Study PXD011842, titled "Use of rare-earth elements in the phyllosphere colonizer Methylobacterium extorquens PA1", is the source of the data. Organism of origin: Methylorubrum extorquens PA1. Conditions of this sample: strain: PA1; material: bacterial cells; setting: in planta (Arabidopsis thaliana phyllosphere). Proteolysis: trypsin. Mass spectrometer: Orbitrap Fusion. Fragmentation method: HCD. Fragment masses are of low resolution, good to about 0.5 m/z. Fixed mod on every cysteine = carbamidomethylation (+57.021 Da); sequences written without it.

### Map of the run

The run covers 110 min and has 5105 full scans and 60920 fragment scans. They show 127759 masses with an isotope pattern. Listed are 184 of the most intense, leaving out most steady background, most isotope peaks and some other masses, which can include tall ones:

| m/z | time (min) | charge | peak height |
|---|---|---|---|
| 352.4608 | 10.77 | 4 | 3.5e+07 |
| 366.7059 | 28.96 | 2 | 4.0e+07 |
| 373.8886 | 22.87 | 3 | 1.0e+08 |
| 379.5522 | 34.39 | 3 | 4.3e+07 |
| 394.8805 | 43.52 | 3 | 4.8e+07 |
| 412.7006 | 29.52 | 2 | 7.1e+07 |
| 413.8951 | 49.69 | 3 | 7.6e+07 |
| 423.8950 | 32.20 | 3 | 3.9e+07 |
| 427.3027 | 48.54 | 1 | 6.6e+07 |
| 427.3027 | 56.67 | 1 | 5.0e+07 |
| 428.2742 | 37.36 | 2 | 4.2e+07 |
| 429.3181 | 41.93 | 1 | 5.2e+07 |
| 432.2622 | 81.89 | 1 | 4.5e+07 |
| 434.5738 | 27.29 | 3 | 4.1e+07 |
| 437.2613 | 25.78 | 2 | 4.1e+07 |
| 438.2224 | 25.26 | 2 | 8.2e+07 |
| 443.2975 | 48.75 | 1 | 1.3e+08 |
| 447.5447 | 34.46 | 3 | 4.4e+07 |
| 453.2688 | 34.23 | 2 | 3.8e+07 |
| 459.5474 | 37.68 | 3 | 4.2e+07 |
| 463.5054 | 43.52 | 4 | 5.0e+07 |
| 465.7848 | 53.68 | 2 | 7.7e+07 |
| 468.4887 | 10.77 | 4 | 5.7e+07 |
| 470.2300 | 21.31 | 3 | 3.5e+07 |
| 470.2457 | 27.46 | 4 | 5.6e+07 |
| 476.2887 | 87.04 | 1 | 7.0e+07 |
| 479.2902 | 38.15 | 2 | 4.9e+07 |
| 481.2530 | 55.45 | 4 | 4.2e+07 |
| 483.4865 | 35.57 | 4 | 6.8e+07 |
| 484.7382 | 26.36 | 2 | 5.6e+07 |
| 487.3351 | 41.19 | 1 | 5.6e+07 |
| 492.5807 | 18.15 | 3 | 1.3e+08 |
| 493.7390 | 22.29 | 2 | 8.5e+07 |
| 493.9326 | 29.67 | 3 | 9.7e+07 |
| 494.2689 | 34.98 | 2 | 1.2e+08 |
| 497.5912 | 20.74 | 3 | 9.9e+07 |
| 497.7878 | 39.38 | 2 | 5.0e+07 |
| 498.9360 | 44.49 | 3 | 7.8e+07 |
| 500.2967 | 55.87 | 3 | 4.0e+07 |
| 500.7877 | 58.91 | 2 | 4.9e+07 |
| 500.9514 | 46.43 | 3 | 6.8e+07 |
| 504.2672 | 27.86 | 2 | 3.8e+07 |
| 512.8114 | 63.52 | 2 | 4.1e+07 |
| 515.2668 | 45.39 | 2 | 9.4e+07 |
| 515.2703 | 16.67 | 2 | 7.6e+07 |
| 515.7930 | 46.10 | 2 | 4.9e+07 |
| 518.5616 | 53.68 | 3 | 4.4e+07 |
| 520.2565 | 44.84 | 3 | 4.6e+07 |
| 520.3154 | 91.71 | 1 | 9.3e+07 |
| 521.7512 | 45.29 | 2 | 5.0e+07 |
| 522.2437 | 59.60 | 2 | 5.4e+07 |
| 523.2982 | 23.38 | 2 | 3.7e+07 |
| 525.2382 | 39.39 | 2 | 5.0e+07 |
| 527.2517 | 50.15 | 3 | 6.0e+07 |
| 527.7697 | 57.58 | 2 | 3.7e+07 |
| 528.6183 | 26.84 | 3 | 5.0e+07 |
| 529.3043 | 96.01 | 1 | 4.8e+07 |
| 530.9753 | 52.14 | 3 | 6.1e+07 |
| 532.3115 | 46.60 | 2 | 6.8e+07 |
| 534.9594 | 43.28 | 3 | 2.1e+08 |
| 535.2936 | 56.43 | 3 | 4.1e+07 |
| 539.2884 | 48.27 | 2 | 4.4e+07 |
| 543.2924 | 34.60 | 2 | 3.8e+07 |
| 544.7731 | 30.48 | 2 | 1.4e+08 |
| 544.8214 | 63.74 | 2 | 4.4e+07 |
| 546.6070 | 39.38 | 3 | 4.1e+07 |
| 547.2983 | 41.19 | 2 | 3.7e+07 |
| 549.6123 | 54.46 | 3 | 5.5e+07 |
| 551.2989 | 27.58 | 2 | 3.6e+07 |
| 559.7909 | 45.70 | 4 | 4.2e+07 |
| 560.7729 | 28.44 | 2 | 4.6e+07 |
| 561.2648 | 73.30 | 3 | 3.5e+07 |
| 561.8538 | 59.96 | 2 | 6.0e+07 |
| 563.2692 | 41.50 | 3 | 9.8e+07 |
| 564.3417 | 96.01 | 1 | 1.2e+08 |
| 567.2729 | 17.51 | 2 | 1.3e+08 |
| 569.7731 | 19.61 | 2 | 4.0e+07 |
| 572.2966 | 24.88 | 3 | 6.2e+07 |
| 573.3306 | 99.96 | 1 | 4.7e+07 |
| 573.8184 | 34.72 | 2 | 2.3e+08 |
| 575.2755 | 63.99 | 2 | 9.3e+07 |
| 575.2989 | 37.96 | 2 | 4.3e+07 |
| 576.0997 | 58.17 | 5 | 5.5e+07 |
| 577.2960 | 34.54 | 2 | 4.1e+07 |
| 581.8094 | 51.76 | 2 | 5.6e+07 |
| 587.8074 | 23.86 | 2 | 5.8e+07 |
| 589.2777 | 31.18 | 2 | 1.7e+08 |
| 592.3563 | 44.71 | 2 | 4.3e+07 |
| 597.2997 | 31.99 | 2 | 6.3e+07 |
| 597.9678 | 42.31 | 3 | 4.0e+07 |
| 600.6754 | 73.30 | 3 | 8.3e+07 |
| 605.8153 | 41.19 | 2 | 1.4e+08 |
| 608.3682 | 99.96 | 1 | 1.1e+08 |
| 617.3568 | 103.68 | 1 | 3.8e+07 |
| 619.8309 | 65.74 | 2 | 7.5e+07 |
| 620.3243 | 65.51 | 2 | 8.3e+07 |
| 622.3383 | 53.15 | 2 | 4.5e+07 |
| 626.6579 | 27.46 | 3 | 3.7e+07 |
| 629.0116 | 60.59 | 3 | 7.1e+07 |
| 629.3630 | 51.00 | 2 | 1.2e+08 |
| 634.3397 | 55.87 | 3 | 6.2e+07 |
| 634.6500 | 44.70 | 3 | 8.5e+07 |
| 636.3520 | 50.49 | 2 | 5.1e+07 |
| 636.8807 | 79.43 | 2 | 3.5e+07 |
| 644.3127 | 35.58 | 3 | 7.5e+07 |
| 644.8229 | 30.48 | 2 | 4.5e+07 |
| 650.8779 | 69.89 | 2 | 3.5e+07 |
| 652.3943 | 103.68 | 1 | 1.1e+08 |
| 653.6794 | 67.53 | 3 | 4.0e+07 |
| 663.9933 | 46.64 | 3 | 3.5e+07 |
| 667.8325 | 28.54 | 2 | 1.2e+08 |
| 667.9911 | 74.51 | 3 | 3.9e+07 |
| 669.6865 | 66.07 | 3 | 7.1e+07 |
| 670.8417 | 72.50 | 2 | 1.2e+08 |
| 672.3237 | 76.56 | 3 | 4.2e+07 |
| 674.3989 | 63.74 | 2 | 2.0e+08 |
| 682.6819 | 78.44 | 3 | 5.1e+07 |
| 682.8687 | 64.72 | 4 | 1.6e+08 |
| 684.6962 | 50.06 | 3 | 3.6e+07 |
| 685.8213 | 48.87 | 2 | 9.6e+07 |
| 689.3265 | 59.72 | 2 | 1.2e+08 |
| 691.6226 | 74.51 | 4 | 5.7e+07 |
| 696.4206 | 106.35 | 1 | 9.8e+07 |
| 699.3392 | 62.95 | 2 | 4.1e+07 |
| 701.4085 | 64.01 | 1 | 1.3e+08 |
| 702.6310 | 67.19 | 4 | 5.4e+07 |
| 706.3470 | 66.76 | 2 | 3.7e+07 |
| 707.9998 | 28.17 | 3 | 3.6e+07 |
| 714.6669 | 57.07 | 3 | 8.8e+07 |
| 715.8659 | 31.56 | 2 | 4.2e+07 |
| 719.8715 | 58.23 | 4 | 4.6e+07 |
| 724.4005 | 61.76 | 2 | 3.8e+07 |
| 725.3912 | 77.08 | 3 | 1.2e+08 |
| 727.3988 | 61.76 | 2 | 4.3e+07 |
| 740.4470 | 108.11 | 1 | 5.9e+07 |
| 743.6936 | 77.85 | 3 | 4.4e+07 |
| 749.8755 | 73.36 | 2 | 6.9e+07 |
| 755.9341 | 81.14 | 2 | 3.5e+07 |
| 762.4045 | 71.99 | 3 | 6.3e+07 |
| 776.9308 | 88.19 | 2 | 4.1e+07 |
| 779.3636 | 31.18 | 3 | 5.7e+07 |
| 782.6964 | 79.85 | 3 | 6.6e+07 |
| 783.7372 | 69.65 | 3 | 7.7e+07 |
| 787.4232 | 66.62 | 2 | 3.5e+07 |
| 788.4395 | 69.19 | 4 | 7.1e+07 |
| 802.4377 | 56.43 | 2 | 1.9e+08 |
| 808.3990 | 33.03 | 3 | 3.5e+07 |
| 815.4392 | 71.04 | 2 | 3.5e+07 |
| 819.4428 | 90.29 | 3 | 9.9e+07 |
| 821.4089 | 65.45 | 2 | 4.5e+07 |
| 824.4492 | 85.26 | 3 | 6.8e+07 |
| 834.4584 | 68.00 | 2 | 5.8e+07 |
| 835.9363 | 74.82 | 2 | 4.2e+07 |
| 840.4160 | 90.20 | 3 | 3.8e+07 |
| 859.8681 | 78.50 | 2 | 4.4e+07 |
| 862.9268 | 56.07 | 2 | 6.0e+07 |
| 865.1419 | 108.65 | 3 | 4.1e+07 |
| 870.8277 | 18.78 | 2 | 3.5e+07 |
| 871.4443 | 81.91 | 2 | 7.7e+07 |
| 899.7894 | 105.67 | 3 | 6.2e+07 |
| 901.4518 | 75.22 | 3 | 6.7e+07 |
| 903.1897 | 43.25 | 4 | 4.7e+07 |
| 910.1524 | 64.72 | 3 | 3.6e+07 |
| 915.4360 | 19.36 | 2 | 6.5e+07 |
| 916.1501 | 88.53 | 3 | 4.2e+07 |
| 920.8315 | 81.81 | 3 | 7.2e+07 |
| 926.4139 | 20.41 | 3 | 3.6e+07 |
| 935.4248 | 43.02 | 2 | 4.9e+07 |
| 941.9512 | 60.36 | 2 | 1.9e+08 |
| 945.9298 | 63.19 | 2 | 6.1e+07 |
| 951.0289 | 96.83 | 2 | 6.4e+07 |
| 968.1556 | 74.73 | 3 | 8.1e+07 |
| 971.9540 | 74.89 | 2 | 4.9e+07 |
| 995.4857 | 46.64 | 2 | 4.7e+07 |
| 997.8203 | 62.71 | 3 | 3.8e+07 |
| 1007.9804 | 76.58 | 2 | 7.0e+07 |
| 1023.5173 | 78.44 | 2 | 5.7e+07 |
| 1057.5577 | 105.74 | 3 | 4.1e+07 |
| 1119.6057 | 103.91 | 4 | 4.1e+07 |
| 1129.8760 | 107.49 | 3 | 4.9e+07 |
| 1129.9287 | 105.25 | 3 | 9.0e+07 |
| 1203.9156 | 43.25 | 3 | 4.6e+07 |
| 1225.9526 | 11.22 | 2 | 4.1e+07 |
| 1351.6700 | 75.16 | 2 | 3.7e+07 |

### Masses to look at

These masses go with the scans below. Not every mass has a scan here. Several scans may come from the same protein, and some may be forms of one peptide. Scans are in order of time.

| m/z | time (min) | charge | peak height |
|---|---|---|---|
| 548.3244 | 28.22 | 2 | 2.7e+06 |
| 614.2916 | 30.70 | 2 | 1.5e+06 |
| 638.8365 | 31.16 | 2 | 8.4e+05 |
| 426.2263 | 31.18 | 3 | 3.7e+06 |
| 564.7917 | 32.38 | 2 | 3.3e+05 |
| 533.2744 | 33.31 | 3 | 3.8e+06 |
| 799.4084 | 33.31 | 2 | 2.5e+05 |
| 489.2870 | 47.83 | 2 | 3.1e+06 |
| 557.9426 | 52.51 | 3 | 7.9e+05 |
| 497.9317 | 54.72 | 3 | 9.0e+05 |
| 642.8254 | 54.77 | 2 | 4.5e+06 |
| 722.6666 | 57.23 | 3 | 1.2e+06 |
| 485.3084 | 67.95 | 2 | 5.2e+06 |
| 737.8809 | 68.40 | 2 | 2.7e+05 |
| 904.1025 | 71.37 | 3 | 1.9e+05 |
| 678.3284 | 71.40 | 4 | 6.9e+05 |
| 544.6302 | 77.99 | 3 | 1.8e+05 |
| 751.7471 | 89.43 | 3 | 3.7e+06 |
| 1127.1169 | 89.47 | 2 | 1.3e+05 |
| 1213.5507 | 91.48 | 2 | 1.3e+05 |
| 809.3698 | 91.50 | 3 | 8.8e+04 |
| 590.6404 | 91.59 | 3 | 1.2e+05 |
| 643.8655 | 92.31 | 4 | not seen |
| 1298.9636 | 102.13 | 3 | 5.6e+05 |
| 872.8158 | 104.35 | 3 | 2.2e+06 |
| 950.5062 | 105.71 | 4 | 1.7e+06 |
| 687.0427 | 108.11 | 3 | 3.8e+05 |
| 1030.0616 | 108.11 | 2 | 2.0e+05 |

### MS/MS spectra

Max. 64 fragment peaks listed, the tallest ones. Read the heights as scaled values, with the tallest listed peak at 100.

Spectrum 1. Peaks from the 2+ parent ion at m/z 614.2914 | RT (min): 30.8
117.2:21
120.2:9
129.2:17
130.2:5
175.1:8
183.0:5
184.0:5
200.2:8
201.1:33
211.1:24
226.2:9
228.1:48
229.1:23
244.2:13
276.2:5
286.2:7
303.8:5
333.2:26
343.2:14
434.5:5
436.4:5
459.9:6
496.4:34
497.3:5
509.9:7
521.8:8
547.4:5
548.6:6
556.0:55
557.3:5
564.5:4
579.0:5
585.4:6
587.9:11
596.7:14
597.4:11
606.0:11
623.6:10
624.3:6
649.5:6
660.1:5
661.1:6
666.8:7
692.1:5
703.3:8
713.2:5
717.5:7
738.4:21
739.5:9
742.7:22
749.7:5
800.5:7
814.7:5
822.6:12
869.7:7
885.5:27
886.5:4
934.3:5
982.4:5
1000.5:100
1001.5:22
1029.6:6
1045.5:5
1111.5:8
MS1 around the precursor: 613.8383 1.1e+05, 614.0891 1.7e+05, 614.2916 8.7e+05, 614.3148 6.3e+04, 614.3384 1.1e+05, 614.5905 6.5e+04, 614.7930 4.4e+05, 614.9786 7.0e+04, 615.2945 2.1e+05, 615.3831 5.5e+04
Likeliest peptide: VQDFNQYGTR [almost certain, 99%]
Peak labels:
- imm. F, 120.2
- y1, 175.1
- a2, 200.2
- b2-17, 211.1
- b2, 228.1
- y2, 276.2
- y3, 333.2
- b3, 343.2
- y4, 496.4
- y4 isotope, 497.3
- y9-18(2+), 556.0
- y5, 624.3
- y6, 738.4
- y6 isotope, 739.5
- y7, 885.5
- y7 isotope, 886.5
- y8-18, 982.4
- y8, 1000.5
- y8 isotope, 1001.5
- y9-17, 1111.5

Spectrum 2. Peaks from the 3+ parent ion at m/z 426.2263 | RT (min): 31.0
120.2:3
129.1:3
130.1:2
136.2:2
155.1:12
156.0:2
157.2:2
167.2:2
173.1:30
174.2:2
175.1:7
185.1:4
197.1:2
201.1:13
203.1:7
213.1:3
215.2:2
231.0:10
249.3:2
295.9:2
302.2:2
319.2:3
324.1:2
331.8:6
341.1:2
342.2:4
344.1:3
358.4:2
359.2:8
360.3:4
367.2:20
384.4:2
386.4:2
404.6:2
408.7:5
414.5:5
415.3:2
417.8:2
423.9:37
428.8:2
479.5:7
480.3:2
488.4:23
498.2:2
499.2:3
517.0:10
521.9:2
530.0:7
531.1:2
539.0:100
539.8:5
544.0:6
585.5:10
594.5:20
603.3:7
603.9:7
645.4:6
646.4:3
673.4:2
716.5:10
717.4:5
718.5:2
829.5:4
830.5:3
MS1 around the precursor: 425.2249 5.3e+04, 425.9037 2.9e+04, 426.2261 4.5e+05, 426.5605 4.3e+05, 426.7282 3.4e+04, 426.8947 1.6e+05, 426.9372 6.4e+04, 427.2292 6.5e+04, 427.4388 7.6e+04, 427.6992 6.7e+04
Likeliest peptide: AETEIAFRPSR [almost certain, 99%]
Peak labels:
- imm. F, 120.2
- y1-18, 157.2
- a2, 173.1
- y1, 175.1
- b2, 201.1
- y5(2+), 331.8
- y3-18, 341.1
- y3-17, 342.2
- y3, 359.2
- y6(2+), 367.2
- y7(2+), 423.9
- y8(2+), 488.4
- y4-17, 498.2
- y9(2+), 539.0
- y10-18(2+), 594.5
- y10(2+), 603.3
- y6-17, 716.5
- y6-17 isotope, 717.4

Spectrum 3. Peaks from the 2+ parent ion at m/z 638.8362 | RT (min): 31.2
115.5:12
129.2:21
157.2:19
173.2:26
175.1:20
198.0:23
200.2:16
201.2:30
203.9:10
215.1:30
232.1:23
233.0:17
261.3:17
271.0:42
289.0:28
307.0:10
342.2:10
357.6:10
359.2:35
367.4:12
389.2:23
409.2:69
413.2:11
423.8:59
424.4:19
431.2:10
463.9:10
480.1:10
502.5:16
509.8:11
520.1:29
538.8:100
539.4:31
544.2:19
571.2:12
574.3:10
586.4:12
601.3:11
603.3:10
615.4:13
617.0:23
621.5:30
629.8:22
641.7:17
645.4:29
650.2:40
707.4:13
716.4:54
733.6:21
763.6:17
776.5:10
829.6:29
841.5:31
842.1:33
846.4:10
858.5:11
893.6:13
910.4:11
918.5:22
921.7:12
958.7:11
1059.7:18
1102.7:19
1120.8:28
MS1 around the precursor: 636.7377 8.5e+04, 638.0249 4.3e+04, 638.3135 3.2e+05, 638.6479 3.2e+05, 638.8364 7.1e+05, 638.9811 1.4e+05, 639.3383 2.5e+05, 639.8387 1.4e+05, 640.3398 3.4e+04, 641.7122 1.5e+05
Same neutral mass as scan 2, in a different charge state and at about the same time. Recurring here: that scan's b2, y1, y3, y6(2+), y7(2+) and y9(2+).
Likeliest peptide: AETEIAFRPSR [almost certain, 99%]
Peak labels:
- y1-18, 157.2
- a2, 173.2
- y1, 175.1
- b2, 201.2
- y3-17, 342.2
- y3, 359.2
- y6(2+), 367.4
- b4-18, 413.2
- y7(2+), 423.8
- b4, 431.2
- y9(2+), 538.8
- b5, 544.2
- b6, 615.4
- prec-18(2+), 629.8
- y5-17, 645.4
- y6, 733.6
- y7, 846.4
- b8, 918.5
- b10, 1102.7

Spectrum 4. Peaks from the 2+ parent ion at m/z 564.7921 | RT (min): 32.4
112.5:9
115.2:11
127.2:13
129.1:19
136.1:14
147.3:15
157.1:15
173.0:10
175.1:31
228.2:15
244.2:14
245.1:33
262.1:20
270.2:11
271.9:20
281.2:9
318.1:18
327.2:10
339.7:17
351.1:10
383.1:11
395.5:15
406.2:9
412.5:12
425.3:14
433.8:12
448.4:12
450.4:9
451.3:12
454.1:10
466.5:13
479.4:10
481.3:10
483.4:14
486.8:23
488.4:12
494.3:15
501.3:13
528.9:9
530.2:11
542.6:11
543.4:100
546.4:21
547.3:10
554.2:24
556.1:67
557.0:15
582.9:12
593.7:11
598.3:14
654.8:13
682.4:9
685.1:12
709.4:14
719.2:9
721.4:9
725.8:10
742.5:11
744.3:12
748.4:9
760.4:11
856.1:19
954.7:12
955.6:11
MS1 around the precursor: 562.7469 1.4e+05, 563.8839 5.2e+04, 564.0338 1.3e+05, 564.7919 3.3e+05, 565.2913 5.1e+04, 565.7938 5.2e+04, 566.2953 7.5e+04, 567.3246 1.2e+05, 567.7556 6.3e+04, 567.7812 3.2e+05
Likeliest peptide: (carb)-LAAATDRPDR [highly likely, 85%] or another sequence or form [less likely, 15%]
Peak labels:
- a1, 129.1
- b1, 157.1
- y1, 175.1
- b2, 228.2
- b3-18, 281.2
- y8(2+), 451.3
- y9(2+), 486.8
- y4, 543.4
- prec-18(2+), 556.1
- b7, 742.5

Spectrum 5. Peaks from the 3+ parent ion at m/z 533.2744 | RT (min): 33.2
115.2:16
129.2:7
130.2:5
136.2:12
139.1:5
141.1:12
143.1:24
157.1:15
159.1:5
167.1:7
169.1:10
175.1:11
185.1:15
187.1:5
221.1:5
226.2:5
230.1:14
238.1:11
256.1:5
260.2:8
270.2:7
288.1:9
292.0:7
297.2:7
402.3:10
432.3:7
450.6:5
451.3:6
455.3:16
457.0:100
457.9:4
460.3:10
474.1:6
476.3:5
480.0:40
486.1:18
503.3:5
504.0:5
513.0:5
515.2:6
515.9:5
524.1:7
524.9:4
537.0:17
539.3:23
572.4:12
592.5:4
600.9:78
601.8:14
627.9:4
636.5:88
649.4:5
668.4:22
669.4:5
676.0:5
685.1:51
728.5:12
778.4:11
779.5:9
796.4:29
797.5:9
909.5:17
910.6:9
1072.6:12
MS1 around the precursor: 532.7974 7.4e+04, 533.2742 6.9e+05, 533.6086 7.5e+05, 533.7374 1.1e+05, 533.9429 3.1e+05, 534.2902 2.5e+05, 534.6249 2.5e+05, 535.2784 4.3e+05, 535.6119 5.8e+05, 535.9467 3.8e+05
Likeliest peptide: AASPAGAYLQEHQVR [almost certain, 99%]
Peak labels:
- a2, 115.2
- imm. Y, 136.2
- b2, 143.1
- y1-18, 157.1
- y1, 175.1
- b3, 230.1
- y4(2+), 270.2
- y3, 402.3
- b6 or y7(2+), 455.3
- y12(3+) or b10-18(2+), 457.0
- y13-18(3+), 480.0
- y13(3+), 486.1
- y8(2+), 537.0
- y4, 539.3
- y9(2+), 572.4
- y10(2+), 600.9
- y11(2+), 636.5
- y5, 668.4
- y5 isotope, 669.4
- y12-18(2+), 676.0
- y12(2+), 685.1
- y13(2+), 728.5
- y6-18, 778.4
- y6, 796.4
- y6 isotope, 797.5
- y7, 909.5
- y7 isotope, 910.6
- y8, 1072.6

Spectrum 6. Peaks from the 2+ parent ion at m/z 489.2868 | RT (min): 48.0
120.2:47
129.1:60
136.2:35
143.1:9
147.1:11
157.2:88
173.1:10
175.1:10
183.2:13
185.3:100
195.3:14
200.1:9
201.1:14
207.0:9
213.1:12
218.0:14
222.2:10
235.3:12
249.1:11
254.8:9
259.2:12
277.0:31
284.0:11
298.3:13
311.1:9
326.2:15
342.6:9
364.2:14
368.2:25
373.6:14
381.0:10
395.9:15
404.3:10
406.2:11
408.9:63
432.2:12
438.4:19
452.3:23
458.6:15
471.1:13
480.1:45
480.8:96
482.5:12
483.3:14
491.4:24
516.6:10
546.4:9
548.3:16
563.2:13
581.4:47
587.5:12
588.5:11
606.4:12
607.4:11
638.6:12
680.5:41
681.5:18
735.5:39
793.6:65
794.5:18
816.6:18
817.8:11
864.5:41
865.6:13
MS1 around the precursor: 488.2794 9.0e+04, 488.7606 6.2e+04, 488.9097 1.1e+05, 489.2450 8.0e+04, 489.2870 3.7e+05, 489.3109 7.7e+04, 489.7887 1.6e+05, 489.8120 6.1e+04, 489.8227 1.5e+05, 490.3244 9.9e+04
Likeliest peptide: IALVEAYAK [almost certain, 99%]
Peak labels:
- y1-18, 129.1
- imm. Y, 136.2
- y1, 147.1
- a2, 157.2
- b2, 185.3
- b3, 298.3
- y4, 452.3
- prec-18(2+), 480.1
- y5, 581.4
- y6, 680.5
- y6 isotope, 681.5
- y7, 793.6
- y7 isotope, 794.5
- y8, 864.5
- y8 isotope, 865.6

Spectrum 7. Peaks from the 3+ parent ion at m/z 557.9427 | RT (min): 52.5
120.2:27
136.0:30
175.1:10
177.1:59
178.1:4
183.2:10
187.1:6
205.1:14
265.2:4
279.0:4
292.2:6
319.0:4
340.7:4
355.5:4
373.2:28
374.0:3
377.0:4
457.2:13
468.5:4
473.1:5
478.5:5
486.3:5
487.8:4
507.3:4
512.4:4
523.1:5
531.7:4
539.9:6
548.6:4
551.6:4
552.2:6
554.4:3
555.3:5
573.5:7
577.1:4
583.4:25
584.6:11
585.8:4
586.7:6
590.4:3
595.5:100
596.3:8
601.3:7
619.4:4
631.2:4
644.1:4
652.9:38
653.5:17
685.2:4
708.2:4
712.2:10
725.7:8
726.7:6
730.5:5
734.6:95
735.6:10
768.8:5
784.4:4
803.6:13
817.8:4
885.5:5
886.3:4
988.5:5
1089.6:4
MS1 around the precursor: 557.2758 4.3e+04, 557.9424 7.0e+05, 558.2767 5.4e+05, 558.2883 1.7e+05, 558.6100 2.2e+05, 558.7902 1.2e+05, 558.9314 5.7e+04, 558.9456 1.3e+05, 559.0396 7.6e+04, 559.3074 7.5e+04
Likeliest peptide: GFYDYRGETPIPTR [almost certain, 99%]
Peak labels:
- imm. F, 120.2
- imm. Y, 136.0
- y1, 175.1
- a2, 177.1
- b2, 205.1
- y3, 373.2
- y4, 486.3
- y5, 583.4
- y5 isotope, 584.6
- y10(2+), 595.5
- y11(2+), 652.9
- y12-18(2+) or y12-17(2+), 725.7
- y12(2+), 734.6
- b8, 988.5
- b9, 1089.6

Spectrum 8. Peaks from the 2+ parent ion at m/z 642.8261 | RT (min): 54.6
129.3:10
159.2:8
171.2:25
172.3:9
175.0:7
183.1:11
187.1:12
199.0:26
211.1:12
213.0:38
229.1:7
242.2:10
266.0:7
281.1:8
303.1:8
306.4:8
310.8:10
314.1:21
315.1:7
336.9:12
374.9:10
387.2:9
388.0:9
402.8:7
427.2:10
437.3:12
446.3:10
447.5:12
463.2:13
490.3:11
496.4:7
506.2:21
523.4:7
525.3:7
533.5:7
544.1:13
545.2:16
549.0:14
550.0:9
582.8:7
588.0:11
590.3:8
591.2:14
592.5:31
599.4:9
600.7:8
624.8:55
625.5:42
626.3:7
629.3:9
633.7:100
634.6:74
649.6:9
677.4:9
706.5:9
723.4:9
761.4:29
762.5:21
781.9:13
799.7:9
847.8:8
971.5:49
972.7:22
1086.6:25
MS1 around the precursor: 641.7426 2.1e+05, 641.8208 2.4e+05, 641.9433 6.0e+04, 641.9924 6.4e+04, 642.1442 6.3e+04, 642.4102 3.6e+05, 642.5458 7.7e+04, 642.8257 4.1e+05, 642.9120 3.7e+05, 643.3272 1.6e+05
Likeliest peptide: TPDPITDIEGAR [almost certain, 99%]
Peak labels:
- a2, 171.2
- y1, 175.0
- b2, 199.0
- y2-17, 229.1
- y3, 303.1
- b3, 314.1
- a5, 496.4
- b5-18, 506.2
- y10(2+), 544.1
- y5, 545.2
- y11(2+), 592.5
- b6, 625.5
- b6 isotope, 626.3
- prec-18(2+), 633.7
- y7, 761.4
- y9, 971.5
- y10, 1086.6

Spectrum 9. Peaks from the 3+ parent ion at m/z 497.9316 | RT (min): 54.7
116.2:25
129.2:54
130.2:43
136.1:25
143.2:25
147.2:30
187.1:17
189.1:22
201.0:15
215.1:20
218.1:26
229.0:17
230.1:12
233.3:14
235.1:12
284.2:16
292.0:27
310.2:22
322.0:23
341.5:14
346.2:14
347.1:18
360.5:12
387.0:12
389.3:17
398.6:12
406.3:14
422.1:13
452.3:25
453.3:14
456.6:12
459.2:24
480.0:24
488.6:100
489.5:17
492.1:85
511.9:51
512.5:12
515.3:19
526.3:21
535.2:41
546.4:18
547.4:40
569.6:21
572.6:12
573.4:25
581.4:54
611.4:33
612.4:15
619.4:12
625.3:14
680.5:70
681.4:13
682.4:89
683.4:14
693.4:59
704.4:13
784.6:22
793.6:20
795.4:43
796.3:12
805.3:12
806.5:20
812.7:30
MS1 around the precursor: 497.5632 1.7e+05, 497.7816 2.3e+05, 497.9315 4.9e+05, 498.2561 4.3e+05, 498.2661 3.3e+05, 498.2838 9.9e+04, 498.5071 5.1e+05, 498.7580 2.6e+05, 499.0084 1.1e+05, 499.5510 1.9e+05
Against scan 6, the neutral mass is about 514.21 Da heavier. Shared peaks include that scan's y1, y4, y5, y6 and y7.
Likeliest peptide: QDDRIALVEAYAK [almost certain, 99%]
Peak labels:
- y1-18, 129.2
- imm. Y, 136.1
- y1, 147.2
- y4, 452.3
- b8(2+), 456.6
- prec-18(3+), 492.1
- b9-18(2+), 511.9
- b4, 515.3
- b10-18(2+), 547.4
- y5, 581.4
- b5-17, 611.4
- b5-17 isotope, 612.4
- y6, 680.5
- y6 isotope, 681.4
- y12(2+), 682.4
- y7, 793.6

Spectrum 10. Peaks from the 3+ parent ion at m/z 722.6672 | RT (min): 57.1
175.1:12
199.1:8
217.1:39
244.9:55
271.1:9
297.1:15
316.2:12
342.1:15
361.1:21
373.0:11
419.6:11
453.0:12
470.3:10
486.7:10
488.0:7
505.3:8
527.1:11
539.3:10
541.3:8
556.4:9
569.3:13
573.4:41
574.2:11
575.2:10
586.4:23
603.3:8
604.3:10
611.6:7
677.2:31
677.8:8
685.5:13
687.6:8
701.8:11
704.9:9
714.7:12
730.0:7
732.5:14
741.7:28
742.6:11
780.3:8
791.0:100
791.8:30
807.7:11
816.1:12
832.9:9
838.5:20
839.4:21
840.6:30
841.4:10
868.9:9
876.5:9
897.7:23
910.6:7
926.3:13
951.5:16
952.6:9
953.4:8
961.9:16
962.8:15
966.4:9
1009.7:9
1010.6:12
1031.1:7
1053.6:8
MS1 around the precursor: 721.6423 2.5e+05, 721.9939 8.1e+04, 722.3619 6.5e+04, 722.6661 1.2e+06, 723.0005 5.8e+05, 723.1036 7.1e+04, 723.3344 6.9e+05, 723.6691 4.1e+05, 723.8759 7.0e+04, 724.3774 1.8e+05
Likeliest peptide: DEAGNVVEGGWTLHQPDGER [almost certain, 99%]
Peak labels:
- y1, 175.1
- a2, 217.1
- b3, 316.2
- b5-17, 470.3
- y9(2+), 527.1
- y5-17, 556.4
- b6-17, 569.3
- y5, 573.4
- y5 isotope, 574.2
- b6, 586.4
- y12(2+), 677.2
- b7, 685.5
- y13(2+), 741.7
- y14(2+), 791.0
- y7, 838.5
- y15(2+), 840.6
- y16(2+), 897.7
- b10-18, 910.6
- y17(2+), 926.3
- y8, 951.5
- y8 isotope, 952.6
- y18(2+), 961.9

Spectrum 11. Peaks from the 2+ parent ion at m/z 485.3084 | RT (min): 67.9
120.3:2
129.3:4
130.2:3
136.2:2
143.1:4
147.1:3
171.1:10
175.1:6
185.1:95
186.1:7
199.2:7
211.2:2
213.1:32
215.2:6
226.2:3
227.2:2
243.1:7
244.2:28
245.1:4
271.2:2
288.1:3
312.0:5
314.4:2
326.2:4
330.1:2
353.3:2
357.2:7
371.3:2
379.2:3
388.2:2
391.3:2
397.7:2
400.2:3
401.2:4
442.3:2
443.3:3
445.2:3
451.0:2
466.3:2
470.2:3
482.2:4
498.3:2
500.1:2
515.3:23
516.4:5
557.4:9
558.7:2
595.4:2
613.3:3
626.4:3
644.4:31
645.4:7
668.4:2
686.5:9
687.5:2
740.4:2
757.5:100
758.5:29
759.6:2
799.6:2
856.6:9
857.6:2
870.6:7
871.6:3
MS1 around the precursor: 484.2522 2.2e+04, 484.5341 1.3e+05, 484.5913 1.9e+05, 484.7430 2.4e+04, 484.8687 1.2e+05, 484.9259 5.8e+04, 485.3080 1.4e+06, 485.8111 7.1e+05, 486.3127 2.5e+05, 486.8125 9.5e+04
Likeliest peptide: VILENLLR [almost certain, 99%]
Peak labels:
- y1, 175.1
- a2, 185.1
- b2, 213.1
- y2, 288.1
- b3, 326.2
- y6(2+), 379.2
- y3, 401.2
- y4, 515.3
- y4 isotope, 516.4
- y5-18, 626.4
- y5, 644.4
- y5 isotope, 645.4
- y6-17, 740.4
- y6, 757.5
- y6 isotope, 758.5
- y7, 870.6
- y7 isotope, 871.6

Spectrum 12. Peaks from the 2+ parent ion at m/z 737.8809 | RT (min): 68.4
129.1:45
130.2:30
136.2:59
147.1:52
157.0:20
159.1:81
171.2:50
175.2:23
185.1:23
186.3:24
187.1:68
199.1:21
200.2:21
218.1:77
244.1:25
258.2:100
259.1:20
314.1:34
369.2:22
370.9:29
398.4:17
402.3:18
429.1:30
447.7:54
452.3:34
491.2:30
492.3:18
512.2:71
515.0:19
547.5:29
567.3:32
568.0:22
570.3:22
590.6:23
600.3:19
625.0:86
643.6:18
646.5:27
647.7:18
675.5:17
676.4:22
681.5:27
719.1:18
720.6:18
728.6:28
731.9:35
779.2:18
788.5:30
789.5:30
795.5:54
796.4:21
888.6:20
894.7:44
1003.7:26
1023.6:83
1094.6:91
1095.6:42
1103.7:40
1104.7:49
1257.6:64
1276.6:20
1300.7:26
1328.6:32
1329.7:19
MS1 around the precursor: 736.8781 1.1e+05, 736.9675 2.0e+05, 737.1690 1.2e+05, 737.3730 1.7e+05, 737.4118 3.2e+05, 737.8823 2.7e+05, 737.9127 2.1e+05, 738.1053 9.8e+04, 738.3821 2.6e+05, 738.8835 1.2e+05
Compared with scan 6, this peptide measures about 497.19 Da heavier. The peaks in common include scan 6's y1 and y4. Moved by the same mass: that scan's b3 to 795.5 (b7 here).
Likeliest peptide: (pyro)-QDDRIALVEAYAK [almost certain, 99%]
Peak labels:
- y1-18, 129.1
- imm. Y, 136.2
- y1, 147.1
- a2, 199.1
- y2-18, 200.2
- y2, 218.1
- a3, 314.1
- b7(2+), 398.4
- y4, 452.3
- y10(2+), 567.3
- y11(2+), 625.0
- b7, 795.5
- b7 isotope, 796.4
- b9, 1023.6
- b10, 1094.6
- b10 isotope, 1095.6
- b11, 1257.6
- a12, 1300.7
- b12, 1328.6
- b12 isotope, 1329.7

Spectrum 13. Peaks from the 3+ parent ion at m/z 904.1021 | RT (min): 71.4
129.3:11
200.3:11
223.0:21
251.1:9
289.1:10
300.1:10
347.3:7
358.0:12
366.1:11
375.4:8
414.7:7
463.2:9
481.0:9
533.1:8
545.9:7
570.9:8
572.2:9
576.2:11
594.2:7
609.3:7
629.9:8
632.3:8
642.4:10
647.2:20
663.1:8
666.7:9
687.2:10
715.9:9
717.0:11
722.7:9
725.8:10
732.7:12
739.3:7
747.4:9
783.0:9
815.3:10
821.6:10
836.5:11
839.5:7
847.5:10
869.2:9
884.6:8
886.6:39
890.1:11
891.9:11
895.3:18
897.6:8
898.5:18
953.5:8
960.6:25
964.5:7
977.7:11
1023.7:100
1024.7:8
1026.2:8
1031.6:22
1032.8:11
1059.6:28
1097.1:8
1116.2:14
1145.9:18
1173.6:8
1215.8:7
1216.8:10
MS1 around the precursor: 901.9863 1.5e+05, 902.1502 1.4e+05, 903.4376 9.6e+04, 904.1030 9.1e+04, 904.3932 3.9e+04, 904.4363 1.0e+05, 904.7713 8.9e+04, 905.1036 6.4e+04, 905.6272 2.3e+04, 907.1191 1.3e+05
Likeliest peptide: SYDDLAPCDLVIEAATEDEATKRK [highly likely, 90%]
Peak labels:
- a2, 223.0
- b2, 251.1
- b3, 366.1
- b4-18, 463.2
- b4, 481.0
- b5-18, 576.2
- b5, 594.2
- b6-18, 647.2
- y6, 732.7
- y7, 847.5
- y16(2+), 895.3
- prec-18(3+), 898.5
- y18(2+), 1023.7

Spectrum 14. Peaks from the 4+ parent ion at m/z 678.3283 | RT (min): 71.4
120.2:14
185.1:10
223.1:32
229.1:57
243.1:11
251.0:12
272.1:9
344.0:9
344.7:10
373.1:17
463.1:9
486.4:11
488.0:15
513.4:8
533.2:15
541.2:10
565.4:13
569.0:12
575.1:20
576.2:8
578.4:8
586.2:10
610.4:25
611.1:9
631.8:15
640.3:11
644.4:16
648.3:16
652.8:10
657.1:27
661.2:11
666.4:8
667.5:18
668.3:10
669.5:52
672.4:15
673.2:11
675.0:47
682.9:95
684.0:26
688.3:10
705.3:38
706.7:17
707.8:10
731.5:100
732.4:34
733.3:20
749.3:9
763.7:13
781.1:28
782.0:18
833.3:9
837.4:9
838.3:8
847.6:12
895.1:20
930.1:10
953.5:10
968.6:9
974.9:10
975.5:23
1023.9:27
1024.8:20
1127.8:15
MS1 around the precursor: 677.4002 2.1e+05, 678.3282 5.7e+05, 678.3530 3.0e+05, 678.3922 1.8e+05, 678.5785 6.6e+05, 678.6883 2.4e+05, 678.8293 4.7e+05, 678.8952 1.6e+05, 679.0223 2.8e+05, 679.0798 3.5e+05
Same neutral mass as scan 13, in a different charge state and at about the same time. The peaks in common include scan 13's b2, y7, y16(2+) and y18(2+).
Likeliest peptide: SYDDLAPCDLVIEAATEDEATKRK [almost certain, 99%]
Peak labels:
- a2, 223.1
- b2, 251.0
- b4-18, 463.1
- y11(2+), 610.4
- y12(2+), 675.0
- y18(3+), 682.9
- y13(2+), 731.5
- y14(2+), 781.1
- y15(2+), 837.4
- y7, 847.6
- y16(2+), 895.1
- y17(2+), 974.9
- y18(2+), 1023.9

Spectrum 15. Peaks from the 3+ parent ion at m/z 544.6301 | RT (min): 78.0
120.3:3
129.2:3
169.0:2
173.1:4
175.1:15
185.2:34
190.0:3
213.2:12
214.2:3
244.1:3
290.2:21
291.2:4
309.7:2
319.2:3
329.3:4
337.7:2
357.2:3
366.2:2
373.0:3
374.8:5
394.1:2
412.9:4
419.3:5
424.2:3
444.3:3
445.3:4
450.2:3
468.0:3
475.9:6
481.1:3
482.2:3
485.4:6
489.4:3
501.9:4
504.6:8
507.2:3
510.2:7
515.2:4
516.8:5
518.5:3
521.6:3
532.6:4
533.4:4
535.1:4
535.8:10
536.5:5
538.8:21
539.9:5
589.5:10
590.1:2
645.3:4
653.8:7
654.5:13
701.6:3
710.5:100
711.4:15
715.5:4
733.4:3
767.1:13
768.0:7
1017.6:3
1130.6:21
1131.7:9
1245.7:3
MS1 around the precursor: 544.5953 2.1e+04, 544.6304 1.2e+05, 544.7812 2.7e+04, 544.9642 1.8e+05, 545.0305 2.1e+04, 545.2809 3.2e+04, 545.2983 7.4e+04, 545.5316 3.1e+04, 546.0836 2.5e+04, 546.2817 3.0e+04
Compared with scan 11, the neutral mass is about 662.27 Da heavier. Recurring here: that scan's b2 and y1. Shifted by that mass, divided by the ion's charge: that scan's y6(2+) to 710.5 (y11(2+) here).
Likeliest peptide: VILENLLRFEDDR [almost certain, 99%]
Peak labels:
- imm. F, 120.3
- y1, 175.1
- a2, 185.2
- b2, 213.2
- y2, 290.2
- y6(2+), 419.3
- y7(2+), 475.9
- prec-18(3+), 538.8
- y9(2+), 589.5
- y10(2+), 653.8
- y11(2+), 710.5
- y12(2+), 767.1

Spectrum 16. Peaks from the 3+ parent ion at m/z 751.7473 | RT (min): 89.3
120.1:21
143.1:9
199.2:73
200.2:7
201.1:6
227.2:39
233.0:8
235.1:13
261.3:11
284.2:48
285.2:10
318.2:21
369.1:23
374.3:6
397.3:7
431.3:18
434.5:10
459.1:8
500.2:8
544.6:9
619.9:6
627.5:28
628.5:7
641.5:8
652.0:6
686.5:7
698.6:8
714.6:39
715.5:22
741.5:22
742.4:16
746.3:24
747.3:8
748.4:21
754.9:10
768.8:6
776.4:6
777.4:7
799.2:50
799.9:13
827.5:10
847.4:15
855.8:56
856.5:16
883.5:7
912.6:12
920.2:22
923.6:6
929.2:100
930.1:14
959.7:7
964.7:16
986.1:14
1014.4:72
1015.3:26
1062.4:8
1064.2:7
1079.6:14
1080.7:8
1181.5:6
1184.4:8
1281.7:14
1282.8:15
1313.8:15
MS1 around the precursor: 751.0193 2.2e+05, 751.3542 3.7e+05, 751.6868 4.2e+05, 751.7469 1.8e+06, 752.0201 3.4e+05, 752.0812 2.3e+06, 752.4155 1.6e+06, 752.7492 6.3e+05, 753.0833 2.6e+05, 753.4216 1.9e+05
Likeliest peptide: ILGLFLDSITTDHISPAGNIR [almost certain, 99%]
Peak labels:
- imm. F, 120.1
- a2, 199.2
- b2, 227.2
- b3, 284.2
- b4, 397.3
- b5, 544.6
- y17(3+), 619.9
- y6, 627.5
- y6 isotope, 628.5
- y12(2+), 641.5
- y7, 714.6
- y7 isotope, 715.5
- y14(2+), 741.5
- y15(2+), 799.2
- y8, 827.5
- y16(2+), 855.8
- y17-18(2+), 920.2
- y17(2+), 929.2
- y9, 964.7
- y19(2+), 1014.4
- y10, 1079.6
- y10 isotope, 1080.7
- y12, 1281.7

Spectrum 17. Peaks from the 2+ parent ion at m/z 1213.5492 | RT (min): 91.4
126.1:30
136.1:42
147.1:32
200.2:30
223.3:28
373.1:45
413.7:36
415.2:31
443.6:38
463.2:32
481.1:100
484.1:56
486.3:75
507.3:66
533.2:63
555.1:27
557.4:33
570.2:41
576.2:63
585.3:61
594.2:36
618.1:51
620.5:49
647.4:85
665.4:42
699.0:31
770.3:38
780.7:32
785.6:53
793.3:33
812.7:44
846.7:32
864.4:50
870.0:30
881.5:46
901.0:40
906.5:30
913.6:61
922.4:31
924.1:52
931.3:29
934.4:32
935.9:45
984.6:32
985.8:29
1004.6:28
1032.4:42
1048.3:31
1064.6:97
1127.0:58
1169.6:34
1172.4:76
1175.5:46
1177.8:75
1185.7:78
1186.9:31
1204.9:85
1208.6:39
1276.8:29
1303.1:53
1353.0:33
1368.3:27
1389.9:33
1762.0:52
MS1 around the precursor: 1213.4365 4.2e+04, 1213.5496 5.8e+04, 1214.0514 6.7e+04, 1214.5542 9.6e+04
Relative to scan 13, this peptide measures about 284.20 Da lighter. Recurring here: that scan's b4 and b5. Moved by the same mass, divided by the ion's charge: that scan's y18(2+) to 881.5 (y16(2+) here).
Likeliest peptide: SYDDLAPCDLVIEAATEDEATK [almost certain, 99%]
Peak labels:
- imm. Y, 136.1
- y1, 147.1
- a2, 223.3
- b4-18, 463.2
- b4, 481.1
- b5, 594.2
- b6-18, 647.4
- b6, 665.4
- y7, 793.3
- y8, 864.4
- y16(2+), 881.5
- b8, 922.4
- y10, 1064.6
- y11, 1177.8
- prec-18(2+), 1204.9
- y12, 1276.8
- y13, 1389.9
- y16, 1762.0

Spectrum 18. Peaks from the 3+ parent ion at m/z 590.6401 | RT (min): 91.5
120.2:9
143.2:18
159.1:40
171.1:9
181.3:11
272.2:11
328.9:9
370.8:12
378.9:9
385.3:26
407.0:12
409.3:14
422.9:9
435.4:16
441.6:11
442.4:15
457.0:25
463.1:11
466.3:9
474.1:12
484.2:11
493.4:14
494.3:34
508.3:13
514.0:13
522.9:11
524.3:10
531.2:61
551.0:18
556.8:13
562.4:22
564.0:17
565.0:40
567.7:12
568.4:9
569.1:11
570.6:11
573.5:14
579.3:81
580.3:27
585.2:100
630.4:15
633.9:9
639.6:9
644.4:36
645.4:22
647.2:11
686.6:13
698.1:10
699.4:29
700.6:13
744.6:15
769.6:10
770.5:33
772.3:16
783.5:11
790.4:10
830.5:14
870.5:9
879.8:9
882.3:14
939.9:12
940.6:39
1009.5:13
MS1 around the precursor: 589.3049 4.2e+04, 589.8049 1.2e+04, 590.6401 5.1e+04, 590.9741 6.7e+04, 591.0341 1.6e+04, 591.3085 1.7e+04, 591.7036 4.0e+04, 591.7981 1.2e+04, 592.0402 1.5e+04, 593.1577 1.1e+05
Likeliest peptide: none found

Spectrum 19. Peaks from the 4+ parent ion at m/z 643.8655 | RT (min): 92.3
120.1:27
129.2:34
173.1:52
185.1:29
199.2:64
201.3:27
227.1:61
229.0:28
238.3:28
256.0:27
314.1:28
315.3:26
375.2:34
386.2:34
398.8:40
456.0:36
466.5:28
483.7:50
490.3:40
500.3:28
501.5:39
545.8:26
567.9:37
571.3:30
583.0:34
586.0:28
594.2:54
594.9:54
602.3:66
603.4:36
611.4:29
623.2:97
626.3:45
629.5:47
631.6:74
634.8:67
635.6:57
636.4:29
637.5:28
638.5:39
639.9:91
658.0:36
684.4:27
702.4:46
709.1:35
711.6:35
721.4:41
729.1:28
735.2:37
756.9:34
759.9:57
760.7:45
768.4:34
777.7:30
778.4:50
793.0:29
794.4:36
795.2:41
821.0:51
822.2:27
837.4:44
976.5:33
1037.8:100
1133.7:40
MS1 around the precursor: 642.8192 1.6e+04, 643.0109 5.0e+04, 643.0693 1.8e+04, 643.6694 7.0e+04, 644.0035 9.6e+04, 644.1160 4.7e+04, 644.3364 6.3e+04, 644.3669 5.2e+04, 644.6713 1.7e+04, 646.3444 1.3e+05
Likeliest peptide: LSGKLPEGTTATDLVLTVTQMLRK [highly likely, 90%]
Peak labels:
- y1-18, 129.2
- a2, 173.1
- b2, 201.3
- b4, 386.2
- y9(2+), 545.8
- y12(2+), 709.1
- y13(2+), 759.9
- y14(2+), 795.2
- y8, 976.5
- y19(2+), 1037.8

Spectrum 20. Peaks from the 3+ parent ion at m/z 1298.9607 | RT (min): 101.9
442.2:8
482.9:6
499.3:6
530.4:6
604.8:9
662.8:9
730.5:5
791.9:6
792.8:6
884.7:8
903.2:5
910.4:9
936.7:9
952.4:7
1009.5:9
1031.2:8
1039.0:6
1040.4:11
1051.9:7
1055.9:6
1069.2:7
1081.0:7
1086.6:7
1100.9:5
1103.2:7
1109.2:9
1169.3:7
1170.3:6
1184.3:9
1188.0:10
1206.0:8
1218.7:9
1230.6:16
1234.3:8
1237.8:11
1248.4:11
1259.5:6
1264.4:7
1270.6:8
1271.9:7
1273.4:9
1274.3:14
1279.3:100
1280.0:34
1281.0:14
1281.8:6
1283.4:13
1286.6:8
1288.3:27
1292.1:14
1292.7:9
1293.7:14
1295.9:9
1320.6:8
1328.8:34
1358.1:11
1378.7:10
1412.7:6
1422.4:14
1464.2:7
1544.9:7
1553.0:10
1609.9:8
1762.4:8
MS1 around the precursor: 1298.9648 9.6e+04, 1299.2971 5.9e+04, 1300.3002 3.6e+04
Likeliest peptide: WGQSAFDNFSVVPPGTGICHQVNLEYLSQ(deam)TVWTR [about even, 55%] or WGQSAFDNFSVVPPGTGICHQVN(deam)LEYLSQTVWTR [less likely, 20%] or WGQSAFDNFSVVPPGTGICHQ(deam)VNLEYLSQTVWTR [less likely, 5%] or another sequence or form [less likely, 20%]
These differ only in where the modification sits.
Peak labels (best match):
- b4-17, 442.2
- b5, 530.4
- y18(2+), 1103.2
- b22-18(2+), 1184.3
- y21(2+), 1230.6
- y22(2+), 1279.3
- y10, 1283.4
- b12-18, 1320.6
- y23(2+), 1328.8
- y25-18(2+), 1412.7
- b28(2+), 1553.0
- y31(2+), 1762.4

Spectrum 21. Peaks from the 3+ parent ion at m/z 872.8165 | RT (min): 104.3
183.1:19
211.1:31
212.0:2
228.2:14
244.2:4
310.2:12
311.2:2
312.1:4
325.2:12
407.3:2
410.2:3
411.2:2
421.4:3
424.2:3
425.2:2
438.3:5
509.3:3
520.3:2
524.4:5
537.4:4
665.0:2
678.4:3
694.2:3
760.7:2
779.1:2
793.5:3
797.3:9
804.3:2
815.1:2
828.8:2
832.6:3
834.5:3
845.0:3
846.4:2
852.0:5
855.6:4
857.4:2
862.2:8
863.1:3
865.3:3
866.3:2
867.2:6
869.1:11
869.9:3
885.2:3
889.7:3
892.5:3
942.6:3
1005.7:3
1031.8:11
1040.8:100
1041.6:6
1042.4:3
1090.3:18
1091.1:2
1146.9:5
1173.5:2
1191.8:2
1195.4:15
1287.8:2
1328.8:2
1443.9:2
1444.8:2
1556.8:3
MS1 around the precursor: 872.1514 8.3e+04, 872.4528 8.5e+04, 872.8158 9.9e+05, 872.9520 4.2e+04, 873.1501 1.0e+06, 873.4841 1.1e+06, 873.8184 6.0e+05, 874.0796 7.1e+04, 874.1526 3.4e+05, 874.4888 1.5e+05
Likeliest peptide: INPLVPVDLVIDHSVIVDEFGTPK [almost certain, 99%]
Peak labels:
- b2-17, 211.1
- b2, 228.2
- y2, 244.2
- b3, 325.2
- b4-17, 421.4
- b4, 438.3
- b5-17, 520.3
- b5, 537.4
- y12(2+), 665.0
- y6, 678.4
- y14(2+), 779.1
- y7, 793.5
- y22(3+) or b15-18(2+), 797.3
- y16(2+), 885.2
- y8, 892.5
- y17(2+), 942.6
- y9, 1005.7
- y19-18(2+), 1031.8
- y19(2+), 1040.8
- y20(2+), 1090.3
- y21(2+), 1146.9
- y22(2+), 1195.4
- y12, 1328.8
- y14, 1556.8

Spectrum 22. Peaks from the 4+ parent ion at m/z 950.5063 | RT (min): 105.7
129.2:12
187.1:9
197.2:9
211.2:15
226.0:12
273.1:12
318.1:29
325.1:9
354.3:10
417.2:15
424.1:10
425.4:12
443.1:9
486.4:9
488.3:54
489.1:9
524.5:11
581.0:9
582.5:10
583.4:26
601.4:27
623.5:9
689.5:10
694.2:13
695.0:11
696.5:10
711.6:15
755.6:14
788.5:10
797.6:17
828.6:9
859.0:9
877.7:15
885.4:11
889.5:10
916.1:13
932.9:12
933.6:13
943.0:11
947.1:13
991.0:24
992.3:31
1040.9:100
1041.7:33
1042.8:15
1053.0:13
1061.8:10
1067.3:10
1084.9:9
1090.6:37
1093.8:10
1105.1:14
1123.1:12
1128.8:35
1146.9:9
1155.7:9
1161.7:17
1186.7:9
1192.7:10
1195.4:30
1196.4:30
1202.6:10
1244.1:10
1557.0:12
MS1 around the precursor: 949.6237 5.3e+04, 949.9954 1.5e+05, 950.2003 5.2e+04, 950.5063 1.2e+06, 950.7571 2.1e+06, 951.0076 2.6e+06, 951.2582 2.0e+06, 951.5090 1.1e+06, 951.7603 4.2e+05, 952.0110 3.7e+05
Against scan 21, the neutral mass is about 1182.57 Da heavier. Shared peaks include that scan's y14, y19(2+), y20(2+), y21(2+) and y22(2+).
Likeliest peptide: DAMVALGGDPQKINPLVPVDLVIDHSVIVDEFGTPK [highly likely, 90%]
Peak labels:
- y1-18, 129.2
- b2, 187.1
- b3, 318.1
- b4, 417.2
- b5, 488.3
- b5 isotope, 489.1
- b6-18 or b12-18(2+), 583.4
- b6, 601.4
- y19(3+), 694.2
- y15(2+), 828.6
- y18(2+), 992.3
- y19(2+), 1040.9
- y30(3+), 1067.3
- y20(2+), 1090.6
- y32(3+), 1128.8
- y21(2+), 1146.9
- a12 or y33-18(3+), 1155.7
- y33(3+), 1161.7
- y22(2+), 1195.4
- y14, 1557.0

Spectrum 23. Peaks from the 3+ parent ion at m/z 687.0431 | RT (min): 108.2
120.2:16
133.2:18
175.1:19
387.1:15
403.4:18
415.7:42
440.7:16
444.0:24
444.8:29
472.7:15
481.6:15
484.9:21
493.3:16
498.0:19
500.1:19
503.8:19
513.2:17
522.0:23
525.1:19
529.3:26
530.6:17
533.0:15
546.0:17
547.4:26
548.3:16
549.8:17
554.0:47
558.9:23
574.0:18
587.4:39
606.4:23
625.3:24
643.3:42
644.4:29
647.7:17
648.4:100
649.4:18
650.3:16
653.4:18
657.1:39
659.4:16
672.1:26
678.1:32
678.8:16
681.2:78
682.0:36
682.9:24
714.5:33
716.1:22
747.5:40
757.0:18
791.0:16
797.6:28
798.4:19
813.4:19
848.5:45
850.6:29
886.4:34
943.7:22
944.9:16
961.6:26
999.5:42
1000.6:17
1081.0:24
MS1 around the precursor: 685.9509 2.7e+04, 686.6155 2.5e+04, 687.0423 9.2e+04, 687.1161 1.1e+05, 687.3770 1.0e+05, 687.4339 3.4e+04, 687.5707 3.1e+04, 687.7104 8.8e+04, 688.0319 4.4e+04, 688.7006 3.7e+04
Likeliest peptide: LPEGTTATDLVLTVTQMLR [almost certain, 99%]
Peak labels:
- y1, 175.1
- b9(2+), 444.0
- y4, 547.4
- b11(2+), 549.8
- y10(2+), 587.4
- b12(2+), 606.4
- y5, 648.4
- y5 isotope, 649.4
- b13(2+), 657.1
- prec-18(3+), 681.2
- y6, 747.5
- b15(2+), 757.0
- y7, 848.5
- b17(2+) or b9, 886.4
- y8, 961.6
- b10, 999.5
- b10 isotope, 1000.6

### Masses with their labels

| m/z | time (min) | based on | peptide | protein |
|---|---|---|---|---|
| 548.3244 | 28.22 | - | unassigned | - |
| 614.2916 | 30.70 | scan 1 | VQDFNQYGTR | Aconitate hydratase (B7KPW5) |
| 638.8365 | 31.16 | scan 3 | AETEIAFRPSR | Aconitate hydratase (B7KPW5) |
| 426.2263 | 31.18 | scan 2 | AETEIAFRPSR | Aconitate hydratase (B7KPW5) |
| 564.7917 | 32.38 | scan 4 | (carb)-LAAATDRPDR | hbdA |
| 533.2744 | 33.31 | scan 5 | AASPAGAYLQEHQVR | Aconitate hydratase (B7KPW5) |
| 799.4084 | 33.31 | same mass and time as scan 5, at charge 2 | AASPAGAYLQEHQVR | Aconitate hydratase (B7KPW5) |
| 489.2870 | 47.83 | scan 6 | IALVEAYAK | Aconitate hydratase (B7KPW5) |
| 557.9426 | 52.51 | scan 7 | GFYDYRGETPIPTR | hbdA |
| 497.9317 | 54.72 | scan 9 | QDDRIALVEAYAK | Aconitate hydratase (B7KPW5) |
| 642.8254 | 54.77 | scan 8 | TPDPITDIEGAR | Aconitate hydratase (B7KPW5) |
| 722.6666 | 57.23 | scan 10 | DEAGNVVEGGWTLHQPDGER | Aconitate hydratase (B7KPW5) |
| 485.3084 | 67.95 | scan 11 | VILENLLR | Aconitate hydratase (B7KPW5) |
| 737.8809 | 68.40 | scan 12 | (pyro)-QDDRIALVEAYAK | Aconitate hydratase (B7KPW5) |
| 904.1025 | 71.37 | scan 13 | SYDDLAPCDLVIEAATEDEATKRK | hbdA |
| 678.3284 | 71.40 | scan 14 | SYDDLAPCDLVIEAATEDEATKRK | hbdA |
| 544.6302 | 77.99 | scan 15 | VILENLLRFEDDR | Aconitate hydratase (B7KPW5) |
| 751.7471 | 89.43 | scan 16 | ILGLFLDSITTDHISPAGNIR | Aconitate hydratase (B7KPW5) |
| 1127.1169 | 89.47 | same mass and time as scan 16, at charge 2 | ILGLFLDSITTDHISPAGNIR | Aconitate hydratase (B7KPW5) |
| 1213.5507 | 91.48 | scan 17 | SYDDLAPCDLVIEAATEDEATK | hbdA |
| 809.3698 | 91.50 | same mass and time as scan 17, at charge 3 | SYDDLAPCDLVIEAATEDEATK | hbdA |
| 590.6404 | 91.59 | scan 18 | unassigned | - |
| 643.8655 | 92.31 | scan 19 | LSGKLPEGTTATDLVLTVTQMLRK | Aconitate hydratase (B7KPW5) |
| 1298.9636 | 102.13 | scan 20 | WGQSAFDNFSVVPPGTGICHQVNLEYLSQ(deam)TVWTR (site uncertain) | Aconitate hydratase (B7KPW5) |
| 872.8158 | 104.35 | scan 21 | INPLVPVDLVIDHSVIVDEFGTPK | Aconitate hydratase (B7KPW5) |
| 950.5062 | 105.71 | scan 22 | DAMVALGGDPQKINPLVPVDLVIDHSVIVDEFGTPK | Aconitate hydratase (B7KPW5) |
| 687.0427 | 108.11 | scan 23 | LPEGTTATDLVLTVTQMLR | Aconitate hydratase (B7KPW5) |
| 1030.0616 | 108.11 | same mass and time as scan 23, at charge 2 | LPEGTTATDLVLTVTQMLR | Aconitate hydratase (B7KPW5) |

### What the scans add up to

- Scans 1, 2, 3, 5, 6, 8, 9, 10, 11, 12, 15, 16, 19, 20, 21, 22 and 23: 15 peptides of Aconitate hydratase (Mchl_2862, B7KPW5, Methylorubrum extorquens). These scans cover residues 45-57, 77-87, 107-142, 164-197, 256-279, 335-347, 654-711 and 735-754 of its 899 residues.
- Scans 4, 7, 13, 14 and 17: 4 peptides of 3-hydroxybutyryl-CoA dehydrogenase (hbdA, A0A1P8QWF7, Methylorubrum extorquens). These scans cover residues 78-101, 128-137 and 280-293 of its 293 residues.